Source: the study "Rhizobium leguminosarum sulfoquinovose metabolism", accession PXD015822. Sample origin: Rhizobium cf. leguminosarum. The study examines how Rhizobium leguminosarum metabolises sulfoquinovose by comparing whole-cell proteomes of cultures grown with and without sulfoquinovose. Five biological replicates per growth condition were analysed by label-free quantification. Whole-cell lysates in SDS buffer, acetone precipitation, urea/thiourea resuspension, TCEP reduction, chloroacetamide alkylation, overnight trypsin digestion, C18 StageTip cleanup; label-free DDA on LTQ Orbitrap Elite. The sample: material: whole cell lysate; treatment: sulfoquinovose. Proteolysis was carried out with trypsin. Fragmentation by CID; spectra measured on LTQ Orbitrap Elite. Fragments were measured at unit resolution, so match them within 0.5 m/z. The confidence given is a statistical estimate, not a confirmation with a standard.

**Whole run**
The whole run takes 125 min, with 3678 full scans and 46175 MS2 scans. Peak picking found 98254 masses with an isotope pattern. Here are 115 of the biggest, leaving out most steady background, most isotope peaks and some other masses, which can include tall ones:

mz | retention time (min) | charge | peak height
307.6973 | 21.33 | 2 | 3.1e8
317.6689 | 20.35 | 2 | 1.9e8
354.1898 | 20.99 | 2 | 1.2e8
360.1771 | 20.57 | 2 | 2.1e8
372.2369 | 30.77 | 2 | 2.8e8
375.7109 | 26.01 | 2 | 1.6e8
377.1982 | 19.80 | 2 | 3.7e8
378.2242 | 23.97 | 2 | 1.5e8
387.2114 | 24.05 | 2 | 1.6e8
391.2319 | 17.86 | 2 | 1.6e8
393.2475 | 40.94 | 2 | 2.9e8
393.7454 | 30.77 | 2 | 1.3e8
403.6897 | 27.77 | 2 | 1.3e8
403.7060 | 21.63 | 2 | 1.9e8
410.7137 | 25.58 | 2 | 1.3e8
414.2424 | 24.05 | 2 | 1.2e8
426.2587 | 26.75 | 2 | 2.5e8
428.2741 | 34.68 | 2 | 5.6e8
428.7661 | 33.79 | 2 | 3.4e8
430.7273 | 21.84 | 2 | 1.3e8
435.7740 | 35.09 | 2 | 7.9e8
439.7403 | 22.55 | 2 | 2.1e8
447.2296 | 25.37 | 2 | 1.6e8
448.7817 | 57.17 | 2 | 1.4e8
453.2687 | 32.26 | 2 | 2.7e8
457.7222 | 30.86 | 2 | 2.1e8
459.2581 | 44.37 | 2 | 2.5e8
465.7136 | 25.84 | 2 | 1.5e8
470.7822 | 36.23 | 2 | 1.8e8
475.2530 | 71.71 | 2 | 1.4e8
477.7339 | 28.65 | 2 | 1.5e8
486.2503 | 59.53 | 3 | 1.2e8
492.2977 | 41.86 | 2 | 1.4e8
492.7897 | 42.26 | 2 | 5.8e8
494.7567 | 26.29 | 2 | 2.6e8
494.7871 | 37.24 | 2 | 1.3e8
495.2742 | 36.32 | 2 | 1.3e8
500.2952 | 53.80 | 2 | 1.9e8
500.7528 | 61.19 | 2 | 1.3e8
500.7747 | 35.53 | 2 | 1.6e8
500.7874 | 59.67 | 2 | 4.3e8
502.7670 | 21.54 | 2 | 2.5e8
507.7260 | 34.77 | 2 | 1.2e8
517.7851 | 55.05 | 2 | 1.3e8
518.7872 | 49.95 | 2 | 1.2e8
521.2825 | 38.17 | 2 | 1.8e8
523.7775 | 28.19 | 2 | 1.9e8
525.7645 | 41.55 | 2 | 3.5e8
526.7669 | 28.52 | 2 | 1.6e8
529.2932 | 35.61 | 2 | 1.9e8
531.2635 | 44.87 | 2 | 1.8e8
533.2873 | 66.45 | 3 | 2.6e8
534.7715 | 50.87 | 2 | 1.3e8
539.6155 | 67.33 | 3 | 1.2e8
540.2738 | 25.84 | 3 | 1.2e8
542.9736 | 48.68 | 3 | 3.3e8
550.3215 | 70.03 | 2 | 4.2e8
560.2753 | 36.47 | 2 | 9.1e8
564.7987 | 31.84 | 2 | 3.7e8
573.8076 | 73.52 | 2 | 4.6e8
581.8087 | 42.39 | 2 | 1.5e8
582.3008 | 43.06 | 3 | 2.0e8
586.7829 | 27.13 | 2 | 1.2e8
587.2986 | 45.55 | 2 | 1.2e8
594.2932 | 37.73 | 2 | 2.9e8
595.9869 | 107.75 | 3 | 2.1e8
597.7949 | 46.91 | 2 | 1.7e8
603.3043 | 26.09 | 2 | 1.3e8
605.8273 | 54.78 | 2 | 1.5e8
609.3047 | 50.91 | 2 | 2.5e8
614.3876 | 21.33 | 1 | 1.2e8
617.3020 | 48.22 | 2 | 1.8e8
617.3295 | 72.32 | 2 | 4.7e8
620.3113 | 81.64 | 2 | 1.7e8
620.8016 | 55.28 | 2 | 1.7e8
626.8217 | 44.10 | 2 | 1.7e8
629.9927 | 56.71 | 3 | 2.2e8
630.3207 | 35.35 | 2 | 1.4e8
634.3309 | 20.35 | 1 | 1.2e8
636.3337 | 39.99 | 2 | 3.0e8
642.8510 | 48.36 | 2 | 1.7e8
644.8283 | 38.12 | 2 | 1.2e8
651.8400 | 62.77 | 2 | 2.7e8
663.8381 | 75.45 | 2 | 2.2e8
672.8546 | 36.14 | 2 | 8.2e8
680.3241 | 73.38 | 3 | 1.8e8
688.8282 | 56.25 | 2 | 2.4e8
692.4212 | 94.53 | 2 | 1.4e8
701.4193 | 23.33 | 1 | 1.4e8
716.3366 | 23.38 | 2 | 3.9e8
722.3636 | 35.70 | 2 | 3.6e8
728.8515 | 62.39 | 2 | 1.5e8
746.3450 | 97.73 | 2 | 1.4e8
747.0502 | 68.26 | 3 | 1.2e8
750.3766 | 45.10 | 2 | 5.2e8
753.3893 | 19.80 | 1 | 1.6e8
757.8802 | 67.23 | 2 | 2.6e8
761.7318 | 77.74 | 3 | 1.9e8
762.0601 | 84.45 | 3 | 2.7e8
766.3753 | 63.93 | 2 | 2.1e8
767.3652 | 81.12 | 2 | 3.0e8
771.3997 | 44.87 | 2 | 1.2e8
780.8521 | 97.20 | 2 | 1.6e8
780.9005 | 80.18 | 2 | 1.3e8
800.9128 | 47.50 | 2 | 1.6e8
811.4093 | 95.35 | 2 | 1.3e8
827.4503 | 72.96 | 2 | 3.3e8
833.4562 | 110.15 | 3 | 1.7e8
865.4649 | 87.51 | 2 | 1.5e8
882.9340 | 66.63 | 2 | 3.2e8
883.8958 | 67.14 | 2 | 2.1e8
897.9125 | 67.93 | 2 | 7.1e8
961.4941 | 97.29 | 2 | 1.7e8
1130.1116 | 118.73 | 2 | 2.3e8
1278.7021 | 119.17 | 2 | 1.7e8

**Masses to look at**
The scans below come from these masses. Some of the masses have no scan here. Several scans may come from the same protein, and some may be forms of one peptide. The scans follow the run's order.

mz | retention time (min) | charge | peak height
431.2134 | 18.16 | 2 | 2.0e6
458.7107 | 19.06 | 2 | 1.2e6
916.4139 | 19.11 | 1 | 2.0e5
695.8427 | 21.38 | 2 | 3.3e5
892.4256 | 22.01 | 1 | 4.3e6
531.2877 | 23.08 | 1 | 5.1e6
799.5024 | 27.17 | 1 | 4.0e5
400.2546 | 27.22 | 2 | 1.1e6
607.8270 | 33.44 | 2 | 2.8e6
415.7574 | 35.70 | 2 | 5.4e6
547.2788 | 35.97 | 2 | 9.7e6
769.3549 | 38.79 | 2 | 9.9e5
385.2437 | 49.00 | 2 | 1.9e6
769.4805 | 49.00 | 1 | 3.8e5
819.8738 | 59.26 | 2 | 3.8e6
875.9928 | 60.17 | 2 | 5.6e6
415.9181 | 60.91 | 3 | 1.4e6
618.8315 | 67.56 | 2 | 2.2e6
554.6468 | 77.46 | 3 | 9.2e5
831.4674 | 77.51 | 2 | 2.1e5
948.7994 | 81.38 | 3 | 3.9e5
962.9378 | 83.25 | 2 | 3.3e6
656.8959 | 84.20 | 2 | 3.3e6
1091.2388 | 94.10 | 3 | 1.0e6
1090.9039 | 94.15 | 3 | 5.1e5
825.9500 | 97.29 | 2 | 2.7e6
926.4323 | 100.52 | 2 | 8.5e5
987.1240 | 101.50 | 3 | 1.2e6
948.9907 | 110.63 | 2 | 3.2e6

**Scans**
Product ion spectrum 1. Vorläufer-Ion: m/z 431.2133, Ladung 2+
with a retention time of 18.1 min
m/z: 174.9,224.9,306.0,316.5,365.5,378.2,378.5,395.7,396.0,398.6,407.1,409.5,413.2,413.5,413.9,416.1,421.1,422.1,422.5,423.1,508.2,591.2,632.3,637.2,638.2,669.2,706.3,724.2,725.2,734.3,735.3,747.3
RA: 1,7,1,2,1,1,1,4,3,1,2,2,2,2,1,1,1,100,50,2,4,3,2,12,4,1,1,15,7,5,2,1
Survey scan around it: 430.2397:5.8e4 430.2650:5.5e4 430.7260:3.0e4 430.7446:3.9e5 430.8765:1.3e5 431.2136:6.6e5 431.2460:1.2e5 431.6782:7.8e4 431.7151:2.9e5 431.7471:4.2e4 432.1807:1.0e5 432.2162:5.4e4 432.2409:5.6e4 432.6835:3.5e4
Marked peaks: 422.1 is precursor-H2O++, 724.2 is y6, 637.2 is y5, 224.9 is b2, 725.2 is y6 13C, 508.2 is y4, 638.2 is y5 13C
Leading candidate: HSEFVSR (0.99)
Source protein: PrkA family serine protein kinase (HLI17_16765, A0A7Y2R637, Rhizobium laguerreae)

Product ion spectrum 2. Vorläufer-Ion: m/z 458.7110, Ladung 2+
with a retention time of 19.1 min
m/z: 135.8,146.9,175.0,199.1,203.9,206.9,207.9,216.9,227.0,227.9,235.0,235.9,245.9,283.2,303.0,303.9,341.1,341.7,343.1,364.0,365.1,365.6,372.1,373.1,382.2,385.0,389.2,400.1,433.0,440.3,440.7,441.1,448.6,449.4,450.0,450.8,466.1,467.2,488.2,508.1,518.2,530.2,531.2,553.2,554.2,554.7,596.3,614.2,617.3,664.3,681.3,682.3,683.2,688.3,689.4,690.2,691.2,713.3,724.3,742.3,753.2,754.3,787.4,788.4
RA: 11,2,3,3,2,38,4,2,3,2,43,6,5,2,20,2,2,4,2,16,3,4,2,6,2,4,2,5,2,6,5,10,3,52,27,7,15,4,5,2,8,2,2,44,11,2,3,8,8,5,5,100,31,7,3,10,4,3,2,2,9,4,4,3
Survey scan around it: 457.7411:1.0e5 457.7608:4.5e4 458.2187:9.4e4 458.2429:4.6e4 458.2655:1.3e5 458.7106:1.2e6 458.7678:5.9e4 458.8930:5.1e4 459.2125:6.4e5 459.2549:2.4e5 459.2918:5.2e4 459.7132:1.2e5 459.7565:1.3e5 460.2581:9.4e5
Marked peaks: 682.3 is y6, 449.4 is precursor-H2O++, 553.2 is y5, 235.0 is b2, 206.9 is a2, 683.2 is y6 13C, 303.0 is y3, 364.0 is b3, 466.1 is y4, 554.2 is y5 13C, 753.2 is y7, 614.2 is b5, 245.9 is y2, 467.2 is y4 13C, 754.3 is y7 13C, 175.0 is y1, 365.1 is b3 13C, 433.0 is b4-H2O
Leading candidate: YAESYGAR (0.99)
Source protein: Acetolactate synthase (CUJ84_pRLN1000166, A0A2K9ZBL7, Rhizobium leguminosarum)

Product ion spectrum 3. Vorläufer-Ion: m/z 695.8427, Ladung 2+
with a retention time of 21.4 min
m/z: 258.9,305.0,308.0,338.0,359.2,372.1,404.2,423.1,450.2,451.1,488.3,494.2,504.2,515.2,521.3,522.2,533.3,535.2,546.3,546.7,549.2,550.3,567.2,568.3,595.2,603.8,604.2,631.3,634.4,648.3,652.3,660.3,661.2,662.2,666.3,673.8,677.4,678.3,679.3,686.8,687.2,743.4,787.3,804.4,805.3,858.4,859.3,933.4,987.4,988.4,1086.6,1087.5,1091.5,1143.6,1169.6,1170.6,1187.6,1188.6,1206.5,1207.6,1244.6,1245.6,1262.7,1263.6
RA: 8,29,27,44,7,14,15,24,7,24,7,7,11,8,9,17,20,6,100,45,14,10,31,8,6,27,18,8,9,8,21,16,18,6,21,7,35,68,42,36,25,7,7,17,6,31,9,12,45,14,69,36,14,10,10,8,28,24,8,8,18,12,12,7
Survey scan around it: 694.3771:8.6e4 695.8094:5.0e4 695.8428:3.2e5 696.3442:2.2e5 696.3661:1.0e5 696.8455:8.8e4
Marked peaks: 546.3 is y10++, 1086.6 is b10, 987.4 is b9, 686.8 is precursor-H2O++, 1087.5 is b10 13C, 858.4 is b8, 305.0 is y3, 1187.6 is b11, 603.8 is y11++, 1188.6 is b11 13C, 533.3 is y5, 1244.6 is b12, 804.4 is y7, 660.3 is y12++, 404.2 is y4, 1091.5 is y10, 988.4 is b9 13C, 372.1 is b7++, 933.4 is y8, 1245.6 is b12 13C, 1169.6 is b11-H2O, 859.3 is b8 13C, 515.2 is y5-H2O, 1206.5 is y11, 1170.6 is b11-H2O 13C, 648.3 is y6, 787.3 is y7-NH3, 743.4 is b7, 359.2 is a4, 805.3 is y7 13C
Leading candidate: ALDSAERDEVTGK (0.99)
Source protein: Pseudouridine-5'-phosphate glycosidase (A4A59_011545, A0ACD5FBB6, Rhizobium leguminosarum)

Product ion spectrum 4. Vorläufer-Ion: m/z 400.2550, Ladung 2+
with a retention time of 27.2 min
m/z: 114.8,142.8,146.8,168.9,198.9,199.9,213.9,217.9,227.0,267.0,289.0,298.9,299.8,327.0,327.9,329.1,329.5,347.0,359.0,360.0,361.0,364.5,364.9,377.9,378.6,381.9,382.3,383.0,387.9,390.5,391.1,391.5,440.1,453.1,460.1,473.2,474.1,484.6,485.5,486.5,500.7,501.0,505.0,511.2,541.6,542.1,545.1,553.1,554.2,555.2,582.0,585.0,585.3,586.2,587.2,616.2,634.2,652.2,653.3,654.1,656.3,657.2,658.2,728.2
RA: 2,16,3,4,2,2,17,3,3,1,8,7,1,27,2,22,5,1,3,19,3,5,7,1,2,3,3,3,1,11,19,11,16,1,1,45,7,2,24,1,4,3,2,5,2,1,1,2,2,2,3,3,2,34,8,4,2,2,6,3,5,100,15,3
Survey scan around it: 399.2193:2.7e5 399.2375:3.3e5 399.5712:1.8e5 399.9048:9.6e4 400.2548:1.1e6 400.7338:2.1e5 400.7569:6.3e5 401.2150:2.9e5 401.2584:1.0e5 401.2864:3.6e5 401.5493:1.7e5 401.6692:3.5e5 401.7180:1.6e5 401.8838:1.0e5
Marked peaks: 657.2 is y7, 473.2 is y5, 586.2 is y6, 327.0 is b4, 329.1 is y7++, 360.0 is y4, 391.1 is precursor-H2O++, 213.9 is b3, 440.1 is b5, 142.8 is b2, 658.2 is y7 13C, 289.0 is y3, 587.2 is y6 13C, 474.1 is y5 13C, 653.3 is b8, 511.2 is b6, 364.5 is y8++, 361.0 is y4 13C, 728.2 is y8, 217.9 is y2, 554.2 is a7, 114.8 is a2
Leading candidate: AAALIAAAK (0.99)
Source protein: Acetolactate synthase (CUJ84_pRLN1000166, A0A2K9ZBL7, Rhizobium leguminosarum)

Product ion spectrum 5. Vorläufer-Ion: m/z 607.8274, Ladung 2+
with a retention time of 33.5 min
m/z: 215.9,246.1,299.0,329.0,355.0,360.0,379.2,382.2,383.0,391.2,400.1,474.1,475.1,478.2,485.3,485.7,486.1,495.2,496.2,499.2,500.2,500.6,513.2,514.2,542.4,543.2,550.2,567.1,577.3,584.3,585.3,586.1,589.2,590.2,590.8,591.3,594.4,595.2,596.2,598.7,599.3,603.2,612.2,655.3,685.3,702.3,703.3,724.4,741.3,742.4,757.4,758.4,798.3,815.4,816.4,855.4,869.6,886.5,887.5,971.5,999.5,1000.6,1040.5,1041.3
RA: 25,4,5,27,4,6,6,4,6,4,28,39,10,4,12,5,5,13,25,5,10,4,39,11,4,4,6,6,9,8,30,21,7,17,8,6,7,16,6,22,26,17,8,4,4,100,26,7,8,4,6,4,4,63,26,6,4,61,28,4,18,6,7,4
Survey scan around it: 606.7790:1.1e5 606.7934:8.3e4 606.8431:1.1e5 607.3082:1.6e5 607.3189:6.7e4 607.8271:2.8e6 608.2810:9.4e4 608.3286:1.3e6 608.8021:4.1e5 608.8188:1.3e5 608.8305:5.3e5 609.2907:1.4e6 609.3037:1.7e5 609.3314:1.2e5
Marked peaks: 702.3 is y6, 815.4 is y7, 886.5 is y8, 474.1 is y4, 513.2 is b5, 400.1 is b4, 887.5 is y8 13C, 329.0 is b3, 816.4 is y7 13C, 703.3 is y6 13C, 496.2 is b5-NH3, 598.7 is precursor-H2O++, 999.5 is y9, 603.2 is y5, 595.2 is b6-NH3, 495.2 is b5-H2O, 485.3 is a5, 514.2 is b5 13C, 500.2 is y9++, 475.1 is y4 13C, 612.2 is b6, 584.3 is a6, 741.3 is b7, 594.4 is b6-H2O, 724.4 is b7-NH3, 1040.5 is b10, 383.0 is b4-NH3, 855.4 is b8, 360.0 is y3, 1000.6 is y9 13C, 596.2 is b6-NH3 13C, 798.3 is y7-NH3, 246.1 is y2, 742.4 is b7 13C, 685.3 is y6-NH3, 382.2 is b4-H2O, 1041.3 is b10 13C
Leading candidate: TNIALVENNAR (0.99)
Source protein: Pseudouridine-5'-phosphate glycosidase (A4A59_011545, A0ACD5FBB6, Rhizobium leguminosarum)

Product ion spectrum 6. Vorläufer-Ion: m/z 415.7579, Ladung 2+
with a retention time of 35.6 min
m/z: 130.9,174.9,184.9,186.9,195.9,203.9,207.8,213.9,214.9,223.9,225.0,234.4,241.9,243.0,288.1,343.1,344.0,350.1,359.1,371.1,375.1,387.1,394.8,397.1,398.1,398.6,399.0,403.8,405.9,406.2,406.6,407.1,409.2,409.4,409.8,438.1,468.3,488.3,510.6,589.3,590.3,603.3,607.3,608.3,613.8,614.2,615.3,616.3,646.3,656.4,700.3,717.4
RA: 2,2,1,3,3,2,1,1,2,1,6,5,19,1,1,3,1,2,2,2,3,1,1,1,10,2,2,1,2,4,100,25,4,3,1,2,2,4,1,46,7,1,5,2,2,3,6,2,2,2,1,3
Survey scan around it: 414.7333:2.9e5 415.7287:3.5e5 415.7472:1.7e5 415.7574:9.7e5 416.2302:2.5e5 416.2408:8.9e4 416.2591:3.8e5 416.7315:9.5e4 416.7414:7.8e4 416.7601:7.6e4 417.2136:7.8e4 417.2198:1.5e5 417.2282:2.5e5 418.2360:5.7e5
Marked peaks: 406.6 is precursor-H2O++, 589.3 is y5, 241.9 is b2, 590.3 is y5 13C, 225.0 is b2-NH3, 488.3 is y4, 717.4 is y6, 343.1 is b3, 375.1 is y3, 359.1 is y6++
Leading candidate: IQTLSLR (0.90)
Source protein: D-alanine--D-alanine ligase (ddl, A0A7Y2R5S8, Rhizobium laguerreae)

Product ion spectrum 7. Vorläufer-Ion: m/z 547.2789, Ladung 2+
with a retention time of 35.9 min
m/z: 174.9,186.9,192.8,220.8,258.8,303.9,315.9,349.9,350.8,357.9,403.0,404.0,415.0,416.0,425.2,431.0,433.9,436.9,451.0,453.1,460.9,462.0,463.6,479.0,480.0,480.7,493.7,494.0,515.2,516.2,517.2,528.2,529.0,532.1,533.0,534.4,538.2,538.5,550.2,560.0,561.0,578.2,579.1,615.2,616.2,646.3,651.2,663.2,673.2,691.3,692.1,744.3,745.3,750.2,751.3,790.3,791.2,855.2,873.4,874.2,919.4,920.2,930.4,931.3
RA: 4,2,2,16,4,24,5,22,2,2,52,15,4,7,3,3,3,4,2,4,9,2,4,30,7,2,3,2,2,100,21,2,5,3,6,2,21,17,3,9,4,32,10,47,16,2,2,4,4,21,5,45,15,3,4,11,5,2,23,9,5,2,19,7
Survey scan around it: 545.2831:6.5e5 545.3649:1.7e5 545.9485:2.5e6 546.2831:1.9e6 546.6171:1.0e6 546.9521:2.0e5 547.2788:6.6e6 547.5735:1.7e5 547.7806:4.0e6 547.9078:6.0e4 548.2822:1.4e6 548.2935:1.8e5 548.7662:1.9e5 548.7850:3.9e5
Marked peaks: 516.2 is y4, 403.0 is y3, 615.2 is y5, 744.3 is y6, 578.2 is b5, 479.0 is b4, 303.9 is y2, 873.4 is y7, 349.9 is b3, 691.3 is b6, 538.2 is precursor-H2O++, 517.2 is y4 13C, 930.4 is y8, 220.8 is b2, 616.2 is y5 13C, 745.3 is y6 13C, 404.0 is y3 13C, 790.3 is b7, 579.1 is b5 13C, 560.0 is b5-H2O, 874.2 is y7 13C, 480.0 is b4 13C, 931.3 is y8 13C, 919.4 is b8, 692.1 is b6 13C, 791.2 is b7 13C, 673.2 is b6-H2O, 561.0 is b5-H2O 13C, 174.9 is y1, 663.2 is a6, 550.2 is a5, 855.2 is y7-H2O, 920.2 is b8 13C, 451.0 is a4, 350.8 is b3 13C
Leading candidate: YGEEVLVER (0.50); else YGEEVIVER (0.50)
I/L variants: identical fragment masses.
Source protein: D-alanine--D-alanine ligase (ddl, A0A7Y2R5S8, Rhizobium laguerreae)

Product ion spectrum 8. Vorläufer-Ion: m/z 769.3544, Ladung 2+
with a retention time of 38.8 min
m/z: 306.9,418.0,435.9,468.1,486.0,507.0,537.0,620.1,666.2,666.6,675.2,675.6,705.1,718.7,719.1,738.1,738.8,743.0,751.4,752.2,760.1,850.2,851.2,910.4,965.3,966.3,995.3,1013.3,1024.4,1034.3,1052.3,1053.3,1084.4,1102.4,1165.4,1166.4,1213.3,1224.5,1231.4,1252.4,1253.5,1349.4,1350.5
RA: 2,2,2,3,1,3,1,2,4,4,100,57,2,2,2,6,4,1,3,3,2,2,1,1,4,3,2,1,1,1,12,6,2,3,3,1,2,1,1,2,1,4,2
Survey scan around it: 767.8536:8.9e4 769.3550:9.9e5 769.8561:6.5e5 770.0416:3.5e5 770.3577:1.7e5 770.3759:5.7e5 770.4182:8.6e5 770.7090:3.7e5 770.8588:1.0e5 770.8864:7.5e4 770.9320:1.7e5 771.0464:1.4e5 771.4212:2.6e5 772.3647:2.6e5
Marked peaks: 675.2 is y12++, 1052.3 is y9, 1053.3 is y9 13C, 666.2 is y12-H2O++, 1349.4 is y12, 965.3 is y8, 507.0 is y4, 1165.4 is y10, 468.1 is b5-H2O, 966.3 is y8 13C, 1102.4 is b11, 435.9 is y3, 760.1 is precursor-H2O++, 850.2 is y7, 620.1 is y5, 1350.5 is y12 13C, 1084.4 is b11-H2O, 1213.3 is b12-H2O, 1013.3 is b10-H2O, 1166.4 is y10 13C, 1231.4 is b12, 851.2 is y7 13C
Leading candidate: TSPSISDTELAEC[+57.0215]K (0.99)
Source protein: DUF465 domain-containing protein (B5P46_16295, A0A1B1CBH8, Rhizobium leguminosarum)

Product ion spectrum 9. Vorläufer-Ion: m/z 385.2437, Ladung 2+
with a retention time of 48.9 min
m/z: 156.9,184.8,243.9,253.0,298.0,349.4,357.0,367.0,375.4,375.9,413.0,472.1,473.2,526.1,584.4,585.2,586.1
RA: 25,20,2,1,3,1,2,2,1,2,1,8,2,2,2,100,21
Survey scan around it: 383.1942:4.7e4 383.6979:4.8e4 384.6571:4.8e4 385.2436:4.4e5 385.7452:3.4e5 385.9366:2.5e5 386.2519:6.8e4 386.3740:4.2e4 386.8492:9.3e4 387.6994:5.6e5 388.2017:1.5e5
Marked peaks: 585.2 is y5, 156.9 is a2, 586.1 is y5 13C, 184.8 is b2, 472.1 is y4, 298.0 is b3, 526.1 is b5, 357.0 is y3, 473.2 is y4 13C, 413.0 is b4
Leading candidate: AILDIPK (0.95)
Source protein: Pseudouridine-5'-phosphate glycosidase (A4A59_011545, A0ACD5FBB6, Rhizobium leguminosarum)

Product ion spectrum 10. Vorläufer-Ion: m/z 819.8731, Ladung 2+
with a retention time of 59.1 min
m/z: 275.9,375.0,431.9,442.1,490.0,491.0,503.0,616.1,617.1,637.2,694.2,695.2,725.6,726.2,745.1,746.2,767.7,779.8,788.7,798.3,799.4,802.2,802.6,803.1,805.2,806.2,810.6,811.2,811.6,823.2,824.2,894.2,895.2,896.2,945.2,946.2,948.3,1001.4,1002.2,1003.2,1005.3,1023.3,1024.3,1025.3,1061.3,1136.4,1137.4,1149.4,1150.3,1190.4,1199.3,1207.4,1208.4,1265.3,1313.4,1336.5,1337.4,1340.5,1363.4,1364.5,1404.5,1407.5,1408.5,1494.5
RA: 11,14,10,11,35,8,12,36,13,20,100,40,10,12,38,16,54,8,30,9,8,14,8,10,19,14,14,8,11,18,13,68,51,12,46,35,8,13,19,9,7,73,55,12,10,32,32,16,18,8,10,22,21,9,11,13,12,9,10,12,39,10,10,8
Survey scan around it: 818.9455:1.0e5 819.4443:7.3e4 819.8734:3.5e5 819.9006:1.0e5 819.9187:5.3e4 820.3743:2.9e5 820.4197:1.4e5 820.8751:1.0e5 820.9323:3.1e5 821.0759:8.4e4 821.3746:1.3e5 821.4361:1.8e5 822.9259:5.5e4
Marked peaks: 694.2 is y6, 1023.3 is y9, 894.2 is y8, 1024.3 is y9 13C, 945.2 is b9, 695.2 is y6 13C, 745.1 is b7, 616.1 is b6, 490.0 is y4, 946.2 is b9 13C, 1136.4 is y10, 1207.4 is y11, 1208.4 is y11 13C, 637.2 is y5, 805.2 is y7-H2O, 1002.2 is b10, 823.2 is y7, 1149.4 is b11, 746.2 is b7 13C, 810.6 is precursor-H2O++, 375.0 is y3, 1336.5 is y12, 617.1 is b6 13C, 1337.4 is y12 13C, 503.0 is b5, 275.9 is y2, 1408.5 is y13 13C, 1407.5 is y13, 1363.4 is b13, 431.9 is b4, 1003.2 is b10 13C, 798.3 is b8-H2O, 1190.4 is y11-NH3, 491.0 is y4 13C, 1005.3 is y9-H2O
Leading candidate: AC[+57.0215]AEALEAEGFDVTR (0.99)
Source protein: D-alanine--D-alanine ligase (ddl, A0A7Y2R5S8, Rhizobium laguerreae)

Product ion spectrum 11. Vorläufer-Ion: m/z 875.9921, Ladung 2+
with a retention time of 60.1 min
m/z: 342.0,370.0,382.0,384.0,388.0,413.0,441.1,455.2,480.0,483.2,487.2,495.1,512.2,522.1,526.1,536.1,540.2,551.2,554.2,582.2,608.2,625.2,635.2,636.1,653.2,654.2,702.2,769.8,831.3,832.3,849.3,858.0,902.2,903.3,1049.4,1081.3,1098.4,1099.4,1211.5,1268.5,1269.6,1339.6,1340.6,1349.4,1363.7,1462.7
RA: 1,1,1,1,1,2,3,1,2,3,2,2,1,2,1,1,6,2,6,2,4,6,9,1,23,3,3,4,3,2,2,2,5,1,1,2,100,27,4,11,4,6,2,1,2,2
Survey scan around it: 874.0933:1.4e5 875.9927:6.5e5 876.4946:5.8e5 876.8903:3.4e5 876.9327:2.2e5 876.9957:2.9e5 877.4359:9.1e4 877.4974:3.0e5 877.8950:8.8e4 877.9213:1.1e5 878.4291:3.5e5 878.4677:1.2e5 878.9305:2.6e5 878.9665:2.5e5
Marked peaks: 1098.4 is y10, 1099.4 is y10 13C, 653.2 is b8, 1268.5 is y12, 635.2 is b8-H2O, 540.2 is b7, 625.2 is a8, 1339.6 is y13, 902.2 is y8, 1269.6 is y12 13C, 769.8 is y16++, 1211.5 is y11, 654.2 is b8 13C, 702.2 is y6, 483.2 is b6, 487.2 is y4, 1363.7 is b15, 1340.6 is y13 13C, 1462.7 is b16, 903.3 is y8 13C, 636.1 is b8-H2O 13C
Leading candidate: LVAGAAGIPVAESQVVNR (0.99)
Source protein: D-alanine--D-alanine ligase (ddl, A0A7Y2R5S8, Rhizobium laguerreae)

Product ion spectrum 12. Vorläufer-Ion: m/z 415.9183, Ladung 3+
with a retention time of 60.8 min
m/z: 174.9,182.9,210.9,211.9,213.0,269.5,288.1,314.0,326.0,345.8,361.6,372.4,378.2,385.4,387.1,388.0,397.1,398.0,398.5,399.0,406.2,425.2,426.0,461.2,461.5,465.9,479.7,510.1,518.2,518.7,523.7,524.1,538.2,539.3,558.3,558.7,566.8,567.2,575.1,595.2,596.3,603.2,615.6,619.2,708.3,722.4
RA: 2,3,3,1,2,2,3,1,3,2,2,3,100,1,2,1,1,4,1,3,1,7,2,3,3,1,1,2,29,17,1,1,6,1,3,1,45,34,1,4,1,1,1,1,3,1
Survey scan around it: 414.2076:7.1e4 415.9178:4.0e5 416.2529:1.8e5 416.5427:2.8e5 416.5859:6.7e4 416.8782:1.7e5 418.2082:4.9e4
Marked peaks: 378.2 is y10+++, 566.8 is y10++, 518.2 is y9++, 425.2 is y3, 538.2 is y4, 595.2 is b6, 326.0 is y5++, 461.2 is y8++, 288.1 is y2, 210.9 is b2, 708.3 is b7, 269.5 is y4++, 426.0 is y3 13C, 539.3 is y4 13C, 596.3 is b6 13C
Leading candidate: LPNAQALLHLR (0.99)
Source protein: Acetolactate synthase (CUJ84_pRLN1000166, A0A2K9ZBL7, Rhizobium leguminosarum)

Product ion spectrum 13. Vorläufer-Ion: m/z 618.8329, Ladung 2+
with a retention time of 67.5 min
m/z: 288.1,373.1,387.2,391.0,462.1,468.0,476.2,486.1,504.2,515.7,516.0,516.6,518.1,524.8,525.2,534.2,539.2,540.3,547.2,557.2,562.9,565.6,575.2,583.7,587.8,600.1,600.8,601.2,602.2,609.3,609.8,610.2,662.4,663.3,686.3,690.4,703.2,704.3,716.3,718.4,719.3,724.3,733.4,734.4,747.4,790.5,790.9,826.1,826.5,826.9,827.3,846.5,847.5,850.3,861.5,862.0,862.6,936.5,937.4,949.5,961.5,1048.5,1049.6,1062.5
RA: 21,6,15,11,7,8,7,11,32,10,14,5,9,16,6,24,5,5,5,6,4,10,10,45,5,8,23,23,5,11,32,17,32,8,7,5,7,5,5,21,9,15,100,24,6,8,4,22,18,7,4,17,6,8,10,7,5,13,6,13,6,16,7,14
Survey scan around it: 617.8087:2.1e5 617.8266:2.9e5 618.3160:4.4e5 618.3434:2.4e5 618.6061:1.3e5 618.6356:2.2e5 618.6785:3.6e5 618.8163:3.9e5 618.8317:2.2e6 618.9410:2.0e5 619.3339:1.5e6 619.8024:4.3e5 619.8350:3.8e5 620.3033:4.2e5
Marked peaks: 733.4 is y6, 609.8 is precursor-H2O++, 662.4 is y5, 504.2 is b5, 534.2 is y4, 734.4 is y6 13C, 288.1 is y2, 846.5 is y7, 1048.5 is y9, 524.8 is y9++, 387.2 is y3, 1062.5 is b10, 949.5 is b9, 486.1 is b5-H2O, 391.0 is b4, 575.2 is b6, 663.3 is y5 13C, 850.3 is b8, 703.2 is b7, 476.2 is a5, 1049.6 is y9 13C, 686.3 is b7-NH3, 847.5 is y7 13C, 557.2 is b6-H2O, 961.5 is y8, 373.1 is b4-H2O, 716.3 is y6-NH3, 547.2 is a6
Leading candidate: STSDIAQFVIR (0.99)
Source protein: Acetolactate synthase (CUJ84_pRLN1000166, A0A2K9ZBL7, Rhizobium leguminosarum)

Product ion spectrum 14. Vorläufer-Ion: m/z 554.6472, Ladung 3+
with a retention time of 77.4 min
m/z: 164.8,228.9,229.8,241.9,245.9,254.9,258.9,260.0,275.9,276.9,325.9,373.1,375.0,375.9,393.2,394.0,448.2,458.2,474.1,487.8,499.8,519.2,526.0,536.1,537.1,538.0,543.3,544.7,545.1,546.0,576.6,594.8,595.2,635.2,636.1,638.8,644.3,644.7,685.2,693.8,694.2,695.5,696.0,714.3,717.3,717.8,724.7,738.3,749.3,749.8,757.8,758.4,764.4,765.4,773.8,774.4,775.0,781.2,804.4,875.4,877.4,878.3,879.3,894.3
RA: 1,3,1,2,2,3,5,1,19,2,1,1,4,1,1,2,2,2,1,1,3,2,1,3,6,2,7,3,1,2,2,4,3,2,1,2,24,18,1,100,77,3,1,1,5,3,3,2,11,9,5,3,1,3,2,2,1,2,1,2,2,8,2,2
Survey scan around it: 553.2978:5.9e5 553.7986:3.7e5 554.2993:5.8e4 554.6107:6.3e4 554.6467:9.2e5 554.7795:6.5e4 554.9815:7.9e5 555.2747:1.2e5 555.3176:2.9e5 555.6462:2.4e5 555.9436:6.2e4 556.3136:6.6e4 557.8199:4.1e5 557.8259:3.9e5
Marked peaks: 693.8 is y13++, 644.3 is y12++, 275.9 is b2, 757.8 is y14++, 717.3 is y6, 594.8 is y11++, 375.0 is b3, 375.9 is b3 13C
Leading candidate: FQVVDVVASMKPLTK (0.99)
Source protein: Acetolactate synthase (CUJ84_pRLN1000166, A0A2K9ZBL7, Rhizobium leguminosarum)

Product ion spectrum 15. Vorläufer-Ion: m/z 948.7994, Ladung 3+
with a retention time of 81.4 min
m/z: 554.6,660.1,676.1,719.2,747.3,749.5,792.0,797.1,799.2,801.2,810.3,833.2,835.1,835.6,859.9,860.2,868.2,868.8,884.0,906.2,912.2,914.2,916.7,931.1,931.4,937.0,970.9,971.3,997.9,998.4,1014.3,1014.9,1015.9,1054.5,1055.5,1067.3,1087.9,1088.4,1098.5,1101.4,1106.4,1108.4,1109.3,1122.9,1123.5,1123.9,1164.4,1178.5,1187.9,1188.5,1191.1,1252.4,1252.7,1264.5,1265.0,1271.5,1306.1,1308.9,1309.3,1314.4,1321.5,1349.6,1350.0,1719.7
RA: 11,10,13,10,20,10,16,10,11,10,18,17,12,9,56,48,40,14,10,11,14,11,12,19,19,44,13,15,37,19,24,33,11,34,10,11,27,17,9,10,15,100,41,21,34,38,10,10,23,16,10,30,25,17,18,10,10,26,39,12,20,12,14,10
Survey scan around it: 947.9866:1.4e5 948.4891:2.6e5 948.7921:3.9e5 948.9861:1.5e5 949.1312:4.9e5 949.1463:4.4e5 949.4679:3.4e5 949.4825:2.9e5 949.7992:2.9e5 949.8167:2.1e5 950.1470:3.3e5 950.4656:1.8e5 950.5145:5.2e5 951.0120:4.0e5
Marked peaks: 1108.4 is y9, 859.9 is b17-H2O++, 1109.3 is y9 13C, 1309.3 is y24++, 1123.9 is y21++, 1014.9 is y19++, 1252.4 is y23++, 1187.9 is y22++, 1321.5 is y11, 1088.4 is y20++, 971.3 is y18++, 1106.4 is b21++, 912.2 is y7, 868.8 is b17++, 914.2 is y16++, 749.5 is y21+++, 1271.5 is b24++, 835.6 is y23+++ or y14++
Leading candidate: QVLEEAFSGGGVHLVNVPVDYSENER (0.99)
Source protein: Acetolactate synthase (CUJ84_pRLN1000166, A0A2K9ZBL7, Rhizobium leguminosarum)

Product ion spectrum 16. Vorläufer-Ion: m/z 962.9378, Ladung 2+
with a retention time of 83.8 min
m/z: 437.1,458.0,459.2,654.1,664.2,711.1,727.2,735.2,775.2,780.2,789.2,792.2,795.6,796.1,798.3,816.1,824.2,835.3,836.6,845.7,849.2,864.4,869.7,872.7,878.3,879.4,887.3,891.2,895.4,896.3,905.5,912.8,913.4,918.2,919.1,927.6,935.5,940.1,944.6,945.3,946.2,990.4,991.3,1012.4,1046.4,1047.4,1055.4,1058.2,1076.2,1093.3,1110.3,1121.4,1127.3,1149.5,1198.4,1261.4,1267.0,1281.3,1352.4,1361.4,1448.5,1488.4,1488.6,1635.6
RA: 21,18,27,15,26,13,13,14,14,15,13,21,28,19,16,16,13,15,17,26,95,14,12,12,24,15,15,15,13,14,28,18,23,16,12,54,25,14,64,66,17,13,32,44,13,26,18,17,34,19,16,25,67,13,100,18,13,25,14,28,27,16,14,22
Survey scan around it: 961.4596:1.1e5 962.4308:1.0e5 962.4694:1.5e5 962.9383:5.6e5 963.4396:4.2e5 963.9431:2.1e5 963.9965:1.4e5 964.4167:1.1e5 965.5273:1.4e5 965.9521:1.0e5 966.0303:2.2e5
Marked peaks: 1198.4 is y10, 849.2 is y7, 1127.3 is y9, 927.6 is y15++, 1012.4 is y8, 1076.2 is b9, 1361.4 is y11, 459.2 is b4-H2O, 1448.5 is y12, 845.7 is y14++, 664.2 is y5, 1635.6 is b14, 437.1 is y3, 792.2 is y6, 1261.4 is b11, 1058.2 is b9-H2O, 1488.4 is b13, 798.3 is b7, 1110.3 is y9-NH3, 780.2 is b7-H2O, 775.2 is y6-NH3, 727.2 is b6, 789.2 is y13++
Leading candidate: AYLESYADYGQNLFDR (0.99)
Source protein: PrkA family serine protein kinase (HLI17_16765, A0A7Y2R637, Rhizobium laguerreae)

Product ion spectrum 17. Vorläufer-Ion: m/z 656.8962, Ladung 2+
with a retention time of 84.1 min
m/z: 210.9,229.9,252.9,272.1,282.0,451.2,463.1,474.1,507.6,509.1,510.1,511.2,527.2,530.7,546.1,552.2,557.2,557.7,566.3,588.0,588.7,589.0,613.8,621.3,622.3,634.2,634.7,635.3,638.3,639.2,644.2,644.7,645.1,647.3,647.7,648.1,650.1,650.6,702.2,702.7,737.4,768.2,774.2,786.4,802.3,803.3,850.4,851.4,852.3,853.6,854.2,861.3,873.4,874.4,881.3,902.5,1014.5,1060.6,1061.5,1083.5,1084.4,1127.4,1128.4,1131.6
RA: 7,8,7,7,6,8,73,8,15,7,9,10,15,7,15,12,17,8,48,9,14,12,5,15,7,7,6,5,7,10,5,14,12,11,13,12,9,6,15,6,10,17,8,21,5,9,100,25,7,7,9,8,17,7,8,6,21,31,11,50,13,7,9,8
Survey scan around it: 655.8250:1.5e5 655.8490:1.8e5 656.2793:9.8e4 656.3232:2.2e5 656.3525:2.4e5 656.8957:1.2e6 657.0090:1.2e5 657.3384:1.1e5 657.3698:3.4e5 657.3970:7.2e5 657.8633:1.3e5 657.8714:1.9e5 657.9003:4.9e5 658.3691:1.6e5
Marked peaks: 850.4 is b8, 463.1 is y4, 1083.5 is y10, 566.3 is b11++, 1060.6 is b10, 851.4 is b8 13C, 786.4 is y7, 873.4 is y8, 527.2 is b5, 647.7 is precursor-H2O++, 1084.4 is y10 13C, 1061.5 is b10 13C, 737.4 is b7, 510.1 is b5-NH3, 229.9 is b2, 1131.6 is b11, 530.7 is b10++, 874.4 is y8 13C, 509.1 is b5-H2O, 252.9 is y2
Leading candidate: TKPISPLLPIAY (0.99)
Source protein: Pseudouridine-5'-phosphate glycosidase (A4A59_011545, A0ACD5FBB6, Rhizobium leguminosarum)

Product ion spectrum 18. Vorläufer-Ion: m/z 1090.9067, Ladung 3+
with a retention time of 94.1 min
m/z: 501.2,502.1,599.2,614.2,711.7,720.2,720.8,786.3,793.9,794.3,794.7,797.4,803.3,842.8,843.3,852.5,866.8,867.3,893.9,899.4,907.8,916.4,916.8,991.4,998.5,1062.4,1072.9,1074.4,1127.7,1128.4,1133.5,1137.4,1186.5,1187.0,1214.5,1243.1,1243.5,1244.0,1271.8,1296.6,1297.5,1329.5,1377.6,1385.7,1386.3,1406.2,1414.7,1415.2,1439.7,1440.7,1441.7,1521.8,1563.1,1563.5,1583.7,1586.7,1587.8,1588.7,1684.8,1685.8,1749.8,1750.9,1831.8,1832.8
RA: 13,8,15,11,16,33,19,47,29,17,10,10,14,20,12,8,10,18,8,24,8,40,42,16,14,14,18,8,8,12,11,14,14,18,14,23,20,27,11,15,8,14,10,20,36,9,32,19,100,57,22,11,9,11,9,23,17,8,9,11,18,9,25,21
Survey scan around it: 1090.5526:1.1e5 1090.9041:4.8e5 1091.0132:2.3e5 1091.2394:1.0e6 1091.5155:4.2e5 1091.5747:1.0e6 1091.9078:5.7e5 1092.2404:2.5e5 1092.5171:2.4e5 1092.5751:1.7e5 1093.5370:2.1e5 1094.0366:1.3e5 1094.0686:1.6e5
Marked peaks: 1439.7 is y14, 1440.7 is y14 13C, 786.3 is y8, 916.8 is b16++, 720.2 is y14++, 1414.7 is b26++, 793.9 is y15++, 1831.8 is b16, 899.4 is y9, 1586.7 is y15, 1243.1 is b22++, 1832.8 is b16 13C, 1385.7 is b25++, 842.8 is b15++, 1187.0 is b21++, 1749.8 is y16, 1072.9 is b19++, 1587.8 is y15 13C, 1329.5 is b24++, 998.5 is y10, 1214.5 is y12, 501.2 is y5, 1271.8 is b23++, 614.2 is y6, 1685.8 is b15 13C, 1521.8 is b14, 797.4 is b7, 1684.8 is b15, 1563.1 is b29++, 1750.9 is y16 13C
Leading candidate: VVHIGYQPATVEQVYFPQSEVIGDIGPSLK (0.99)
Source protein: Acetolactate synthase (CUJ84_pRLN1000166, A0A2K9ZBL7, Rhizobium leguminosarum)

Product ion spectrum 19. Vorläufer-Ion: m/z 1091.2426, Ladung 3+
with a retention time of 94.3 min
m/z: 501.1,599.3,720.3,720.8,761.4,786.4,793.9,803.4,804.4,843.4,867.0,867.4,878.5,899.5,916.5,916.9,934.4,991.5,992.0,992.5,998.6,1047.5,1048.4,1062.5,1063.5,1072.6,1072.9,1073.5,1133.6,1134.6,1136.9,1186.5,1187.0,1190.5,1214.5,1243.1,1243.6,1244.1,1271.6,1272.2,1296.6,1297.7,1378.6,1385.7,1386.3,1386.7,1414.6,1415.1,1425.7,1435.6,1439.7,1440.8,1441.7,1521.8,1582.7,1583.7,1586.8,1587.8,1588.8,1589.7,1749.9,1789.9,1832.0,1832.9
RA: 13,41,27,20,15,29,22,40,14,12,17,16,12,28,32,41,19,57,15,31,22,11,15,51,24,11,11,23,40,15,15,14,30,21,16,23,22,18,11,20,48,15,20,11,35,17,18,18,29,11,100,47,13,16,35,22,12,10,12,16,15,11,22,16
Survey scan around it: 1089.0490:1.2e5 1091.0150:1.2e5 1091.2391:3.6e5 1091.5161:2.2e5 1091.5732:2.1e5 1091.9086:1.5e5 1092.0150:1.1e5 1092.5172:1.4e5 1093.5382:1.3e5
Marked peaks: 1439.7 is y14, 1440.8 is y14 13C, 916.9 is b16++, 1187.0 is b21++, 786.4 is y8, 899.5 is y9, 1243.1 is b22++, 793.9 is y15++, 998.6 is y10, 1832.0 is b16, 1414.6 is b26++, 1214.5 is y12, 1832.9 is b16 13C, 1521.8 is b14, 1136.9 is b20++, 1749.9 is y16, 761.4 is b14++, 501.1 is y5, 1586.8 is y15, 843.4 is b15++, 1385.7 is b25++, 1072.6 is b19++, 1271.6 is b23++, 1587.8 is y15 13C
Leading candidate: VVHIGYQPATVEQVYFPQSEVIGDIGPSLK at M+1 (0.90)
Source protein: Acetolactate synthase (CUJ84_pRLN1000166, A0A2K9ZBL7, Rhizobium leguminosarum)

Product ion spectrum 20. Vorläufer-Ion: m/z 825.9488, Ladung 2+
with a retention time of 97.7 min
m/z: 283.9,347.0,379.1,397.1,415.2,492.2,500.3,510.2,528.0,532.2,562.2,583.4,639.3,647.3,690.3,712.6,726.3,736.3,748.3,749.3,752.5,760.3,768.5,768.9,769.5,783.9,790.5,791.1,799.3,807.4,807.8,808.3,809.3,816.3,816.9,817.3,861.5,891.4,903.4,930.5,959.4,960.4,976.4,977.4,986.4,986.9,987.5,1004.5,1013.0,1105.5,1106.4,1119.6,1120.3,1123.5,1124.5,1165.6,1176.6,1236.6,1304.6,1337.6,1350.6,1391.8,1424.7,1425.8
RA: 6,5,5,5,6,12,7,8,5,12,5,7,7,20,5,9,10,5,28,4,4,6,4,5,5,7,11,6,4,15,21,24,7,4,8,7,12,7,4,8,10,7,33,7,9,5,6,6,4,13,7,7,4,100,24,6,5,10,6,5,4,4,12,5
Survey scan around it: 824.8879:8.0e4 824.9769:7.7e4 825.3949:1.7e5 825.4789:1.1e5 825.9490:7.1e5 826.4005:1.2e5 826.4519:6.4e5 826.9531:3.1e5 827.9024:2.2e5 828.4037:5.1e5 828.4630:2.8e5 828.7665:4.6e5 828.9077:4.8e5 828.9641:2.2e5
Marked peaks: 1123.5 is y10, 976.4 is y9, 748.3 is y7, 1124.5 is y10 13C, 647.3 is y6, 1105.5 is y10-H2O, 861.5 is y8, 1424.7 is y13, 532.2 is y5, 790.5 is b7, 959.4 is y9-NH3, 1236.6 is y11, 986.4 is b9-H2O, 816.9 is precursor-H2O++, 510.2 is b5-H2O, 977.4 is y9 13C, 500.3 is a5, 960.4 is y9-NH3 13C, 1119.6 is b10, 415.2 is b4, 1304.6 is b12, 1004.5 is b9, 1176.6 is b11, 769.5 is y14++, 1337.6 is y12, 1425.8 is y13 13C, 903.4 is b8, 1391.8 is b13, 749.3 is y7 13C
Leading candidate: LLSTIFDLTDGQSLK (0.99)
Source protein: Pseudouridine-5'-phosphate glycosidase (A4A59_011545, A0ACD5FBB6, Rhizobium leguminosarum)

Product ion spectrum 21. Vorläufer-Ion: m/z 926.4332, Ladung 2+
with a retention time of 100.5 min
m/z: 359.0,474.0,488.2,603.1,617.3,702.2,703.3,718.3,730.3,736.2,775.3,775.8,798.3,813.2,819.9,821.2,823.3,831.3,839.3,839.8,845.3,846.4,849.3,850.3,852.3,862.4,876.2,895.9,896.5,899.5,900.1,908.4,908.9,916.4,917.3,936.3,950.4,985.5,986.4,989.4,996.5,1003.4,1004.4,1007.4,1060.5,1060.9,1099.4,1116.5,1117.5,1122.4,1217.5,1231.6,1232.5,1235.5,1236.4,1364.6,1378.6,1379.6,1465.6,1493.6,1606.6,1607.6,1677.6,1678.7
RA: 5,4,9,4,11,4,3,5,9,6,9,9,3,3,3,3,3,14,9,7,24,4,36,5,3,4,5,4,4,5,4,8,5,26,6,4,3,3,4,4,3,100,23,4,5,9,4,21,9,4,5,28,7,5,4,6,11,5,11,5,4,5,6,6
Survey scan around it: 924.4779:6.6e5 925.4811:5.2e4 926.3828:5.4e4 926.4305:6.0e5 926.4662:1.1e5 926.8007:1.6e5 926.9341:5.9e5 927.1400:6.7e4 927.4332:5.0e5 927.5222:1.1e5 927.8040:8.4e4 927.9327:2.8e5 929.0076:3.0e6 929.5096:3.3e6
Marked peaks: 1003.4 is y9, 849.3 is b8, 1231.6 is y11, 916.4 is y8, 845.3 is y7, 1004.4 is y9 13C, 1116.5 is y10, 831.3 is b8-H2O, 1465.6 is y13, 1378.6 is y12, 617.3 is y5, 1117.5 is y10 13C, 730.3 is y6, 488.2 is y4, 908.4 is a9, 1232.5 is y11 13C, 1677.6 is b16, 736.2 is b7, 1678.7 is b16 13C, 1364.6 is b13, 1379.6 is y12 13C, 1493.6 is b14, 1235.5 is b12, 850.3 is b8 13C, 718.3 is b7-H2O, 1607.6 is b15 13C, 1217.5 is b12-H2O, 862.4 is y15++, 1122.4 is b11, 1606.6 is b15, 1099.4 is y10-NH3, 936.3 is b9, 1236.4 is b12 13C, 846.4 is y7 13C, 474.0 is b5, 603.1 is b6-H2O, 989.4 is b10-H2O, 986.4 is y9-NH3, 1007.4 is b10, 985.5 is y9-H2O
Leading candidate: GAEESFDISADLEELAR (0.99)
Source protein: Pseudouridine-5'-phosphate glycosidase (A4A59_011545, A0ACD5FBB6, Rhizobium leguminosarum)

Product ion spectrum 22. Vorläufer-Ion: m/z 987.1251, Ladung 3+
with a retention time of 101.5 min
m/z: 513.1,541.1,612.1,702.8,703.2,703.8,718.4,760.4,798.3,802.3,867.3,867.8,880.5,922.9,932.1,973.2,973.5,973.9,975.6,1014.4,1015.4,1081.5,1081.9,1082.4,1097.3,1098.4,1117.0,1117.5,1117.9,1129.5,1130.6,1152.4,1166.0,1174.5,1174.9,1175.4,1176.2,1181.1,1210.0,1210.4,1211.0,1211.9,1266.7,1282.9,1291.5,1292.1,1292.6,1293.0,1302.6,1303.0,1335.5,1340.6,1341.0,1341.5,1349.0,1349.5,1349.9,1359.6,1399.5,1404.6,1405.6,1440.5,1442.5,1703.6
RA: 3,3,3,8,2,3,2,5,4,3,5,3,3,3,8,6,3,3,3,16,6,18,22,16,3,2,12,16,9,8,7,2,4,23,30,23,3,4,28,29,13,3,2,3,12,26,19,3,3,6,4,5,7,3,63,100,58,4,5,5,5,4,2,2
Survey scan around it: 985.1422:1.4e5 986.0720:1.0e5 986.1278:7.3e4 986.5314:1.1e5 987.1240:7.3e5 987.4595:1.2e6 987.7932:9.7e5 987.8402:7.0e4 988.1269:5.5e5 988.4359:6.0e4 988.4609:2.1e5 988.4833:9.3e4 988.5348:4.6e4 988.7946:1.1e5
Marked peaks: 1349.5 is y23++, 1174.9 is y20++, 1210.4 is y21++, 1081.9 is y18++, 1117.5 is y19++, 1014.4 is y9, 1291.5 is y22++, 932.1 is y16++, 1129.5 is y10, 702.8 is y12++, 1130.6 is y10 13C, 1015.4 is y9 13C, 760.4 is y13++, 1404.6 is y12, 867.3 is y15++, 1405.6 is y12 13C, 1440.5 is b12, 798.3 is b7, 612.1 is b5, 1097.3 is b9, 973.5 is b16++, 541.1 is b4, 1098.4 is b9 13C
Leading candidate: YVDYADAWIEDVDFKDPDTGQLLDR (0.99)
Source protein: PrkA family serine protein kinase (HLI17_16765, A0A7Y2R637, Rhizobium laguerreae)

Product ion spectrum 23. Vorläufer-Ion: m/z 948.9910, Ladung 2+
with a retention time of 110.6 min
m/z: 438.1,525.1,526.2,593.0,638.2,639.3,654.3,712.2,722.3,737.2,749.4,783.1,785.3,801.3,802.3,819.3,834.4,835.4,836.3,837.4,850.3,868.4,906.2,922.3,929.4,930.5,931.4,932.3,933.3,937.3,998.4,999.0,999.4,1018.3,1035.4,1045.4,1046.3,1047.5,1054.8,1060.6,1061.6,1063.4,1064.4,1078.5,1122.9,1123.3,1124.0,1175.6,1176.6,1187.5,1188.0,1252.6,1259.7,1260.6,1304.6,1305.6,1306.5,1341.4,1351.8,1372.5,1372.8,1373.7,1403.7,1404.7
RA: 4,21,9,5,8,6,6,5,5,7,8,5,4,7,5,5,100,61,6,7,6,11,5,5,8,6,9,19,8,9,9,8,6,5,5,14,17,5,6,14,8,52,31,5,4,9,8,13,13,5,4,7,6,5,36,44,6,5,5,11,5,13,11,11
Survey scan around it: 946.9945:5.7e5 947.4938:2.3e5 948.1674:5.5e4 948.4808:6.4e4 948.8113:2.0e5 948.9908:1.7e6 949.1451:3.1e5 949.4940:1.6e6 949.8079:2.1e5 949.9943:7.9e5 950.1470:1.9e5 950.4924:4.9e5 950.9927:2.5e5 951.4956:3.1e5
Marked peaks: 834.4 is y8, 835.4 is y8 13C, 1063.4 is b9, 1304.6 is y12, 1064.4 is b9 13C, 525.1 is y5, 932.3 is b8-H2O, 1046.3 is b9-NH3, 1045.4 is b9-H2O, 1060.6 is y10, 1175.6 is y11, 1404.7 is y13 13C, 1403.7 is y13, 1372.5 is b12, 526.2 is y5 13C, 638.2 is y6, 929.4 is y9-H2O, 1061.6 is y10 13C, 737.2 is y7, 837.4 is b7, 1259.7 is b11, 930.5 is y9-H2O 13C, 1047.5 is b9-NH3 13C, 819.3 is b7-H2O, 922.3 is a8, 593.0 is b5, 722.3 is b6, 1260.6 is b11 13C, 1035.4 is a9, 438.1 is y4
Leading candidate: MFSQVEDLLPVISFGSK (0.99)
Source protein: PrkA family serine protein kinase (HLI17_16765, A0A7Y2R637, Rhizobium laguerreae)

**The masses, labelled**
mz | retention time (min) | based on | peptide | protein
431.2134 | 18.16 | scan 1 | HSEFVSR | PrkA family serine protein kinase (A0A7Y2R637)
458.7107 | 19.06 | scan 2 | YAESYGAR | Acetolactate synthase (A0A2K9ZBL7)
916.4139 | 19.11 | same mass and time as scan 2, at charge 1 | YAESYGAR | Acetolactate synthase (A0A2K9ZBL7)
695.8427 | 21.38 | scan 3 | ALDSAERDEVTGK | Pseudouridine-5'-phosphate glycosidase (A0ACD5FBB6)
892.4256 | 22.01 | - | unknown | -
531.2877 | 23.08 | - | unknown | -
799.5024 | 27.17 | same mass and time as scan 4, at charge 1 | AAALIAAAK | Acetolactate synthase (A0A2K9ZBL7)
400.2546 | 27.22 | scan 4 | AAALIAAAK | Acetolactate synthase (A0A2K9ZBL7)
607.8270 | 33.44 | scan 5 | TNIALVENNAR | Pseudouridine-5'-phosphate glycosidase (A0ACD5FBB6)
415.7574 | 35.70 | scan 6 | IQTLSLR | ddl
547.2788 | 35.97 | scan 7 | YGEEVLVER (I or L uncertain) | ddl
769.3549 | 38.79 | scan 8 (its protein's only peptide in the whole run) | TSPSISDTELAEC[+57.0215]K | DUF465 domain-containing protein (A0A1B1CBH8) (rests on one peptide)
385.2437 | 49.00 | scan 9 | AILDIPK | Pseudouridine-5'-phosphate glycosidase (A0ACD5FBB6)
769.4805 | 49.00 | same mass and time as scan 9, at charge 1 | AILDIPK | Pseudouridine-5'-phosphate glycosidase (A0ACD5FBB6)
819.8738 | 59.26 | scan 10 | AC[+57.0215]AEALEAEGFDVTR | ddl
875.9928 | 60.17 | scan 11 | LVAGAAGIPVAESQVVNR | ddl
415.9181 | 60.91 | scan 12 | LPNAQALLHLR | Acetolactate synthase (A0A2K9ZBL7)
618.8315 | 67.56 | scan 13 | STSDIAQFVIR | Acetolactate synthase (A0A2K9ZBL7)
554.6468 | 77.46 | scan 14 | FQVVDVVASMKPLTK | Acetolactate synthase (A0A2K9ZBL7)
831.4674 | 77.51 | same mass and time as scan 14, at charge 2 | FQVVDVVASMKPLTK | Acetolactate synthase (A0A2K9ZBL7)
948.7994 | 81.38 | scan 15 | QVLEEAFSGGGVHLVNVPVDYSENER | Acetolactate synthase (A0A2K9ZBL7)
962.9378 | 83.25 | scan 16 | AYLESYADYGQNLFDR | PrkA family serine protein kinase (A0A7Y2R637)
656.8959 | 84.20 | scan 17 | TKPISPLLPIAY | Pseudouridine-5'-phosphate glycosidase (A0ACD5FBB6)
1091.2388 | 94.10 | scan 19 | VVHIGYQPATVEQVYFPQSEVIGDIGPSLK at M+1 | Acetolactate synthase (A0A2K9ZBL7)
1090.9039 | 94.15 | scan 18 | VVHIGYQPATVEQVYFPQSEVIGDIGPSLK | Acetolactate synthase (A0A2K9ZBL7)
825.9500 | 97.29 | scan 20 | LLSTIFDLTDGQSLK | Pseudouridine-5'-phosphate glycosidase (A0ACD5FBB6)
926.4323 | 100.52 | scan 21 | GAEESFDISADLEELAR | Pseudouridine-5'-phosphate glycosidase (A0ACD5FBB6)
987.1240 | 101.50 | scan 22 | YVDYADAWIEDVDFKDPDTGQLLDR | PrkA family serine protein kinase (A0A7Y2R637)
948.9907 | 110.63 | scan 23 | MFSQVEDLLPVISFGSK | PrkA family serine protein kinase (A0A7Y2R637)

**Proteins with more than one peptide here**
- Scans 1, 16, 22 and 23: 4 peptides of PrkA family serine protein kinase (HLI17_16765, A0A7Y2R637, Rhizobium laguerreae). These scans cover residues 493-533, 591-607 and 616-622 of its 647 residues.
- Scans 2, 4, 12, 13, 14, 15, 18 and 19: 7 peptides of Acetolactate synthase (CUJ84_pRLN1000166, A0A2K9ZBL7, Rhizobium leguminosarum). These scans cover residues 110-124, 191-199, 214-224, 290-319, 329-339, 488-495 and 507-532 of its 548 residues.
- Scans 3, 5, 9, 17, 20 and 21: 6 peptides of Pseudouridine-5'-phosphate glycosidase (A4A59_011545, A0ACD5FBB6, Rhizobium leguminosarum). These scans cover residues 2-13, 138-154, 166-172, 254-266 and 272-297 of its 308 residues.
- Scans 6, 7, 10 and 11: 4 peptides of D-alanine--D-alanine ligase (ddl, A0A7Y2R5S8, Rhizobium laguerreae). These scans cover residues 26-40, 103-120, 167-175 and 232-238 of its 308 residues.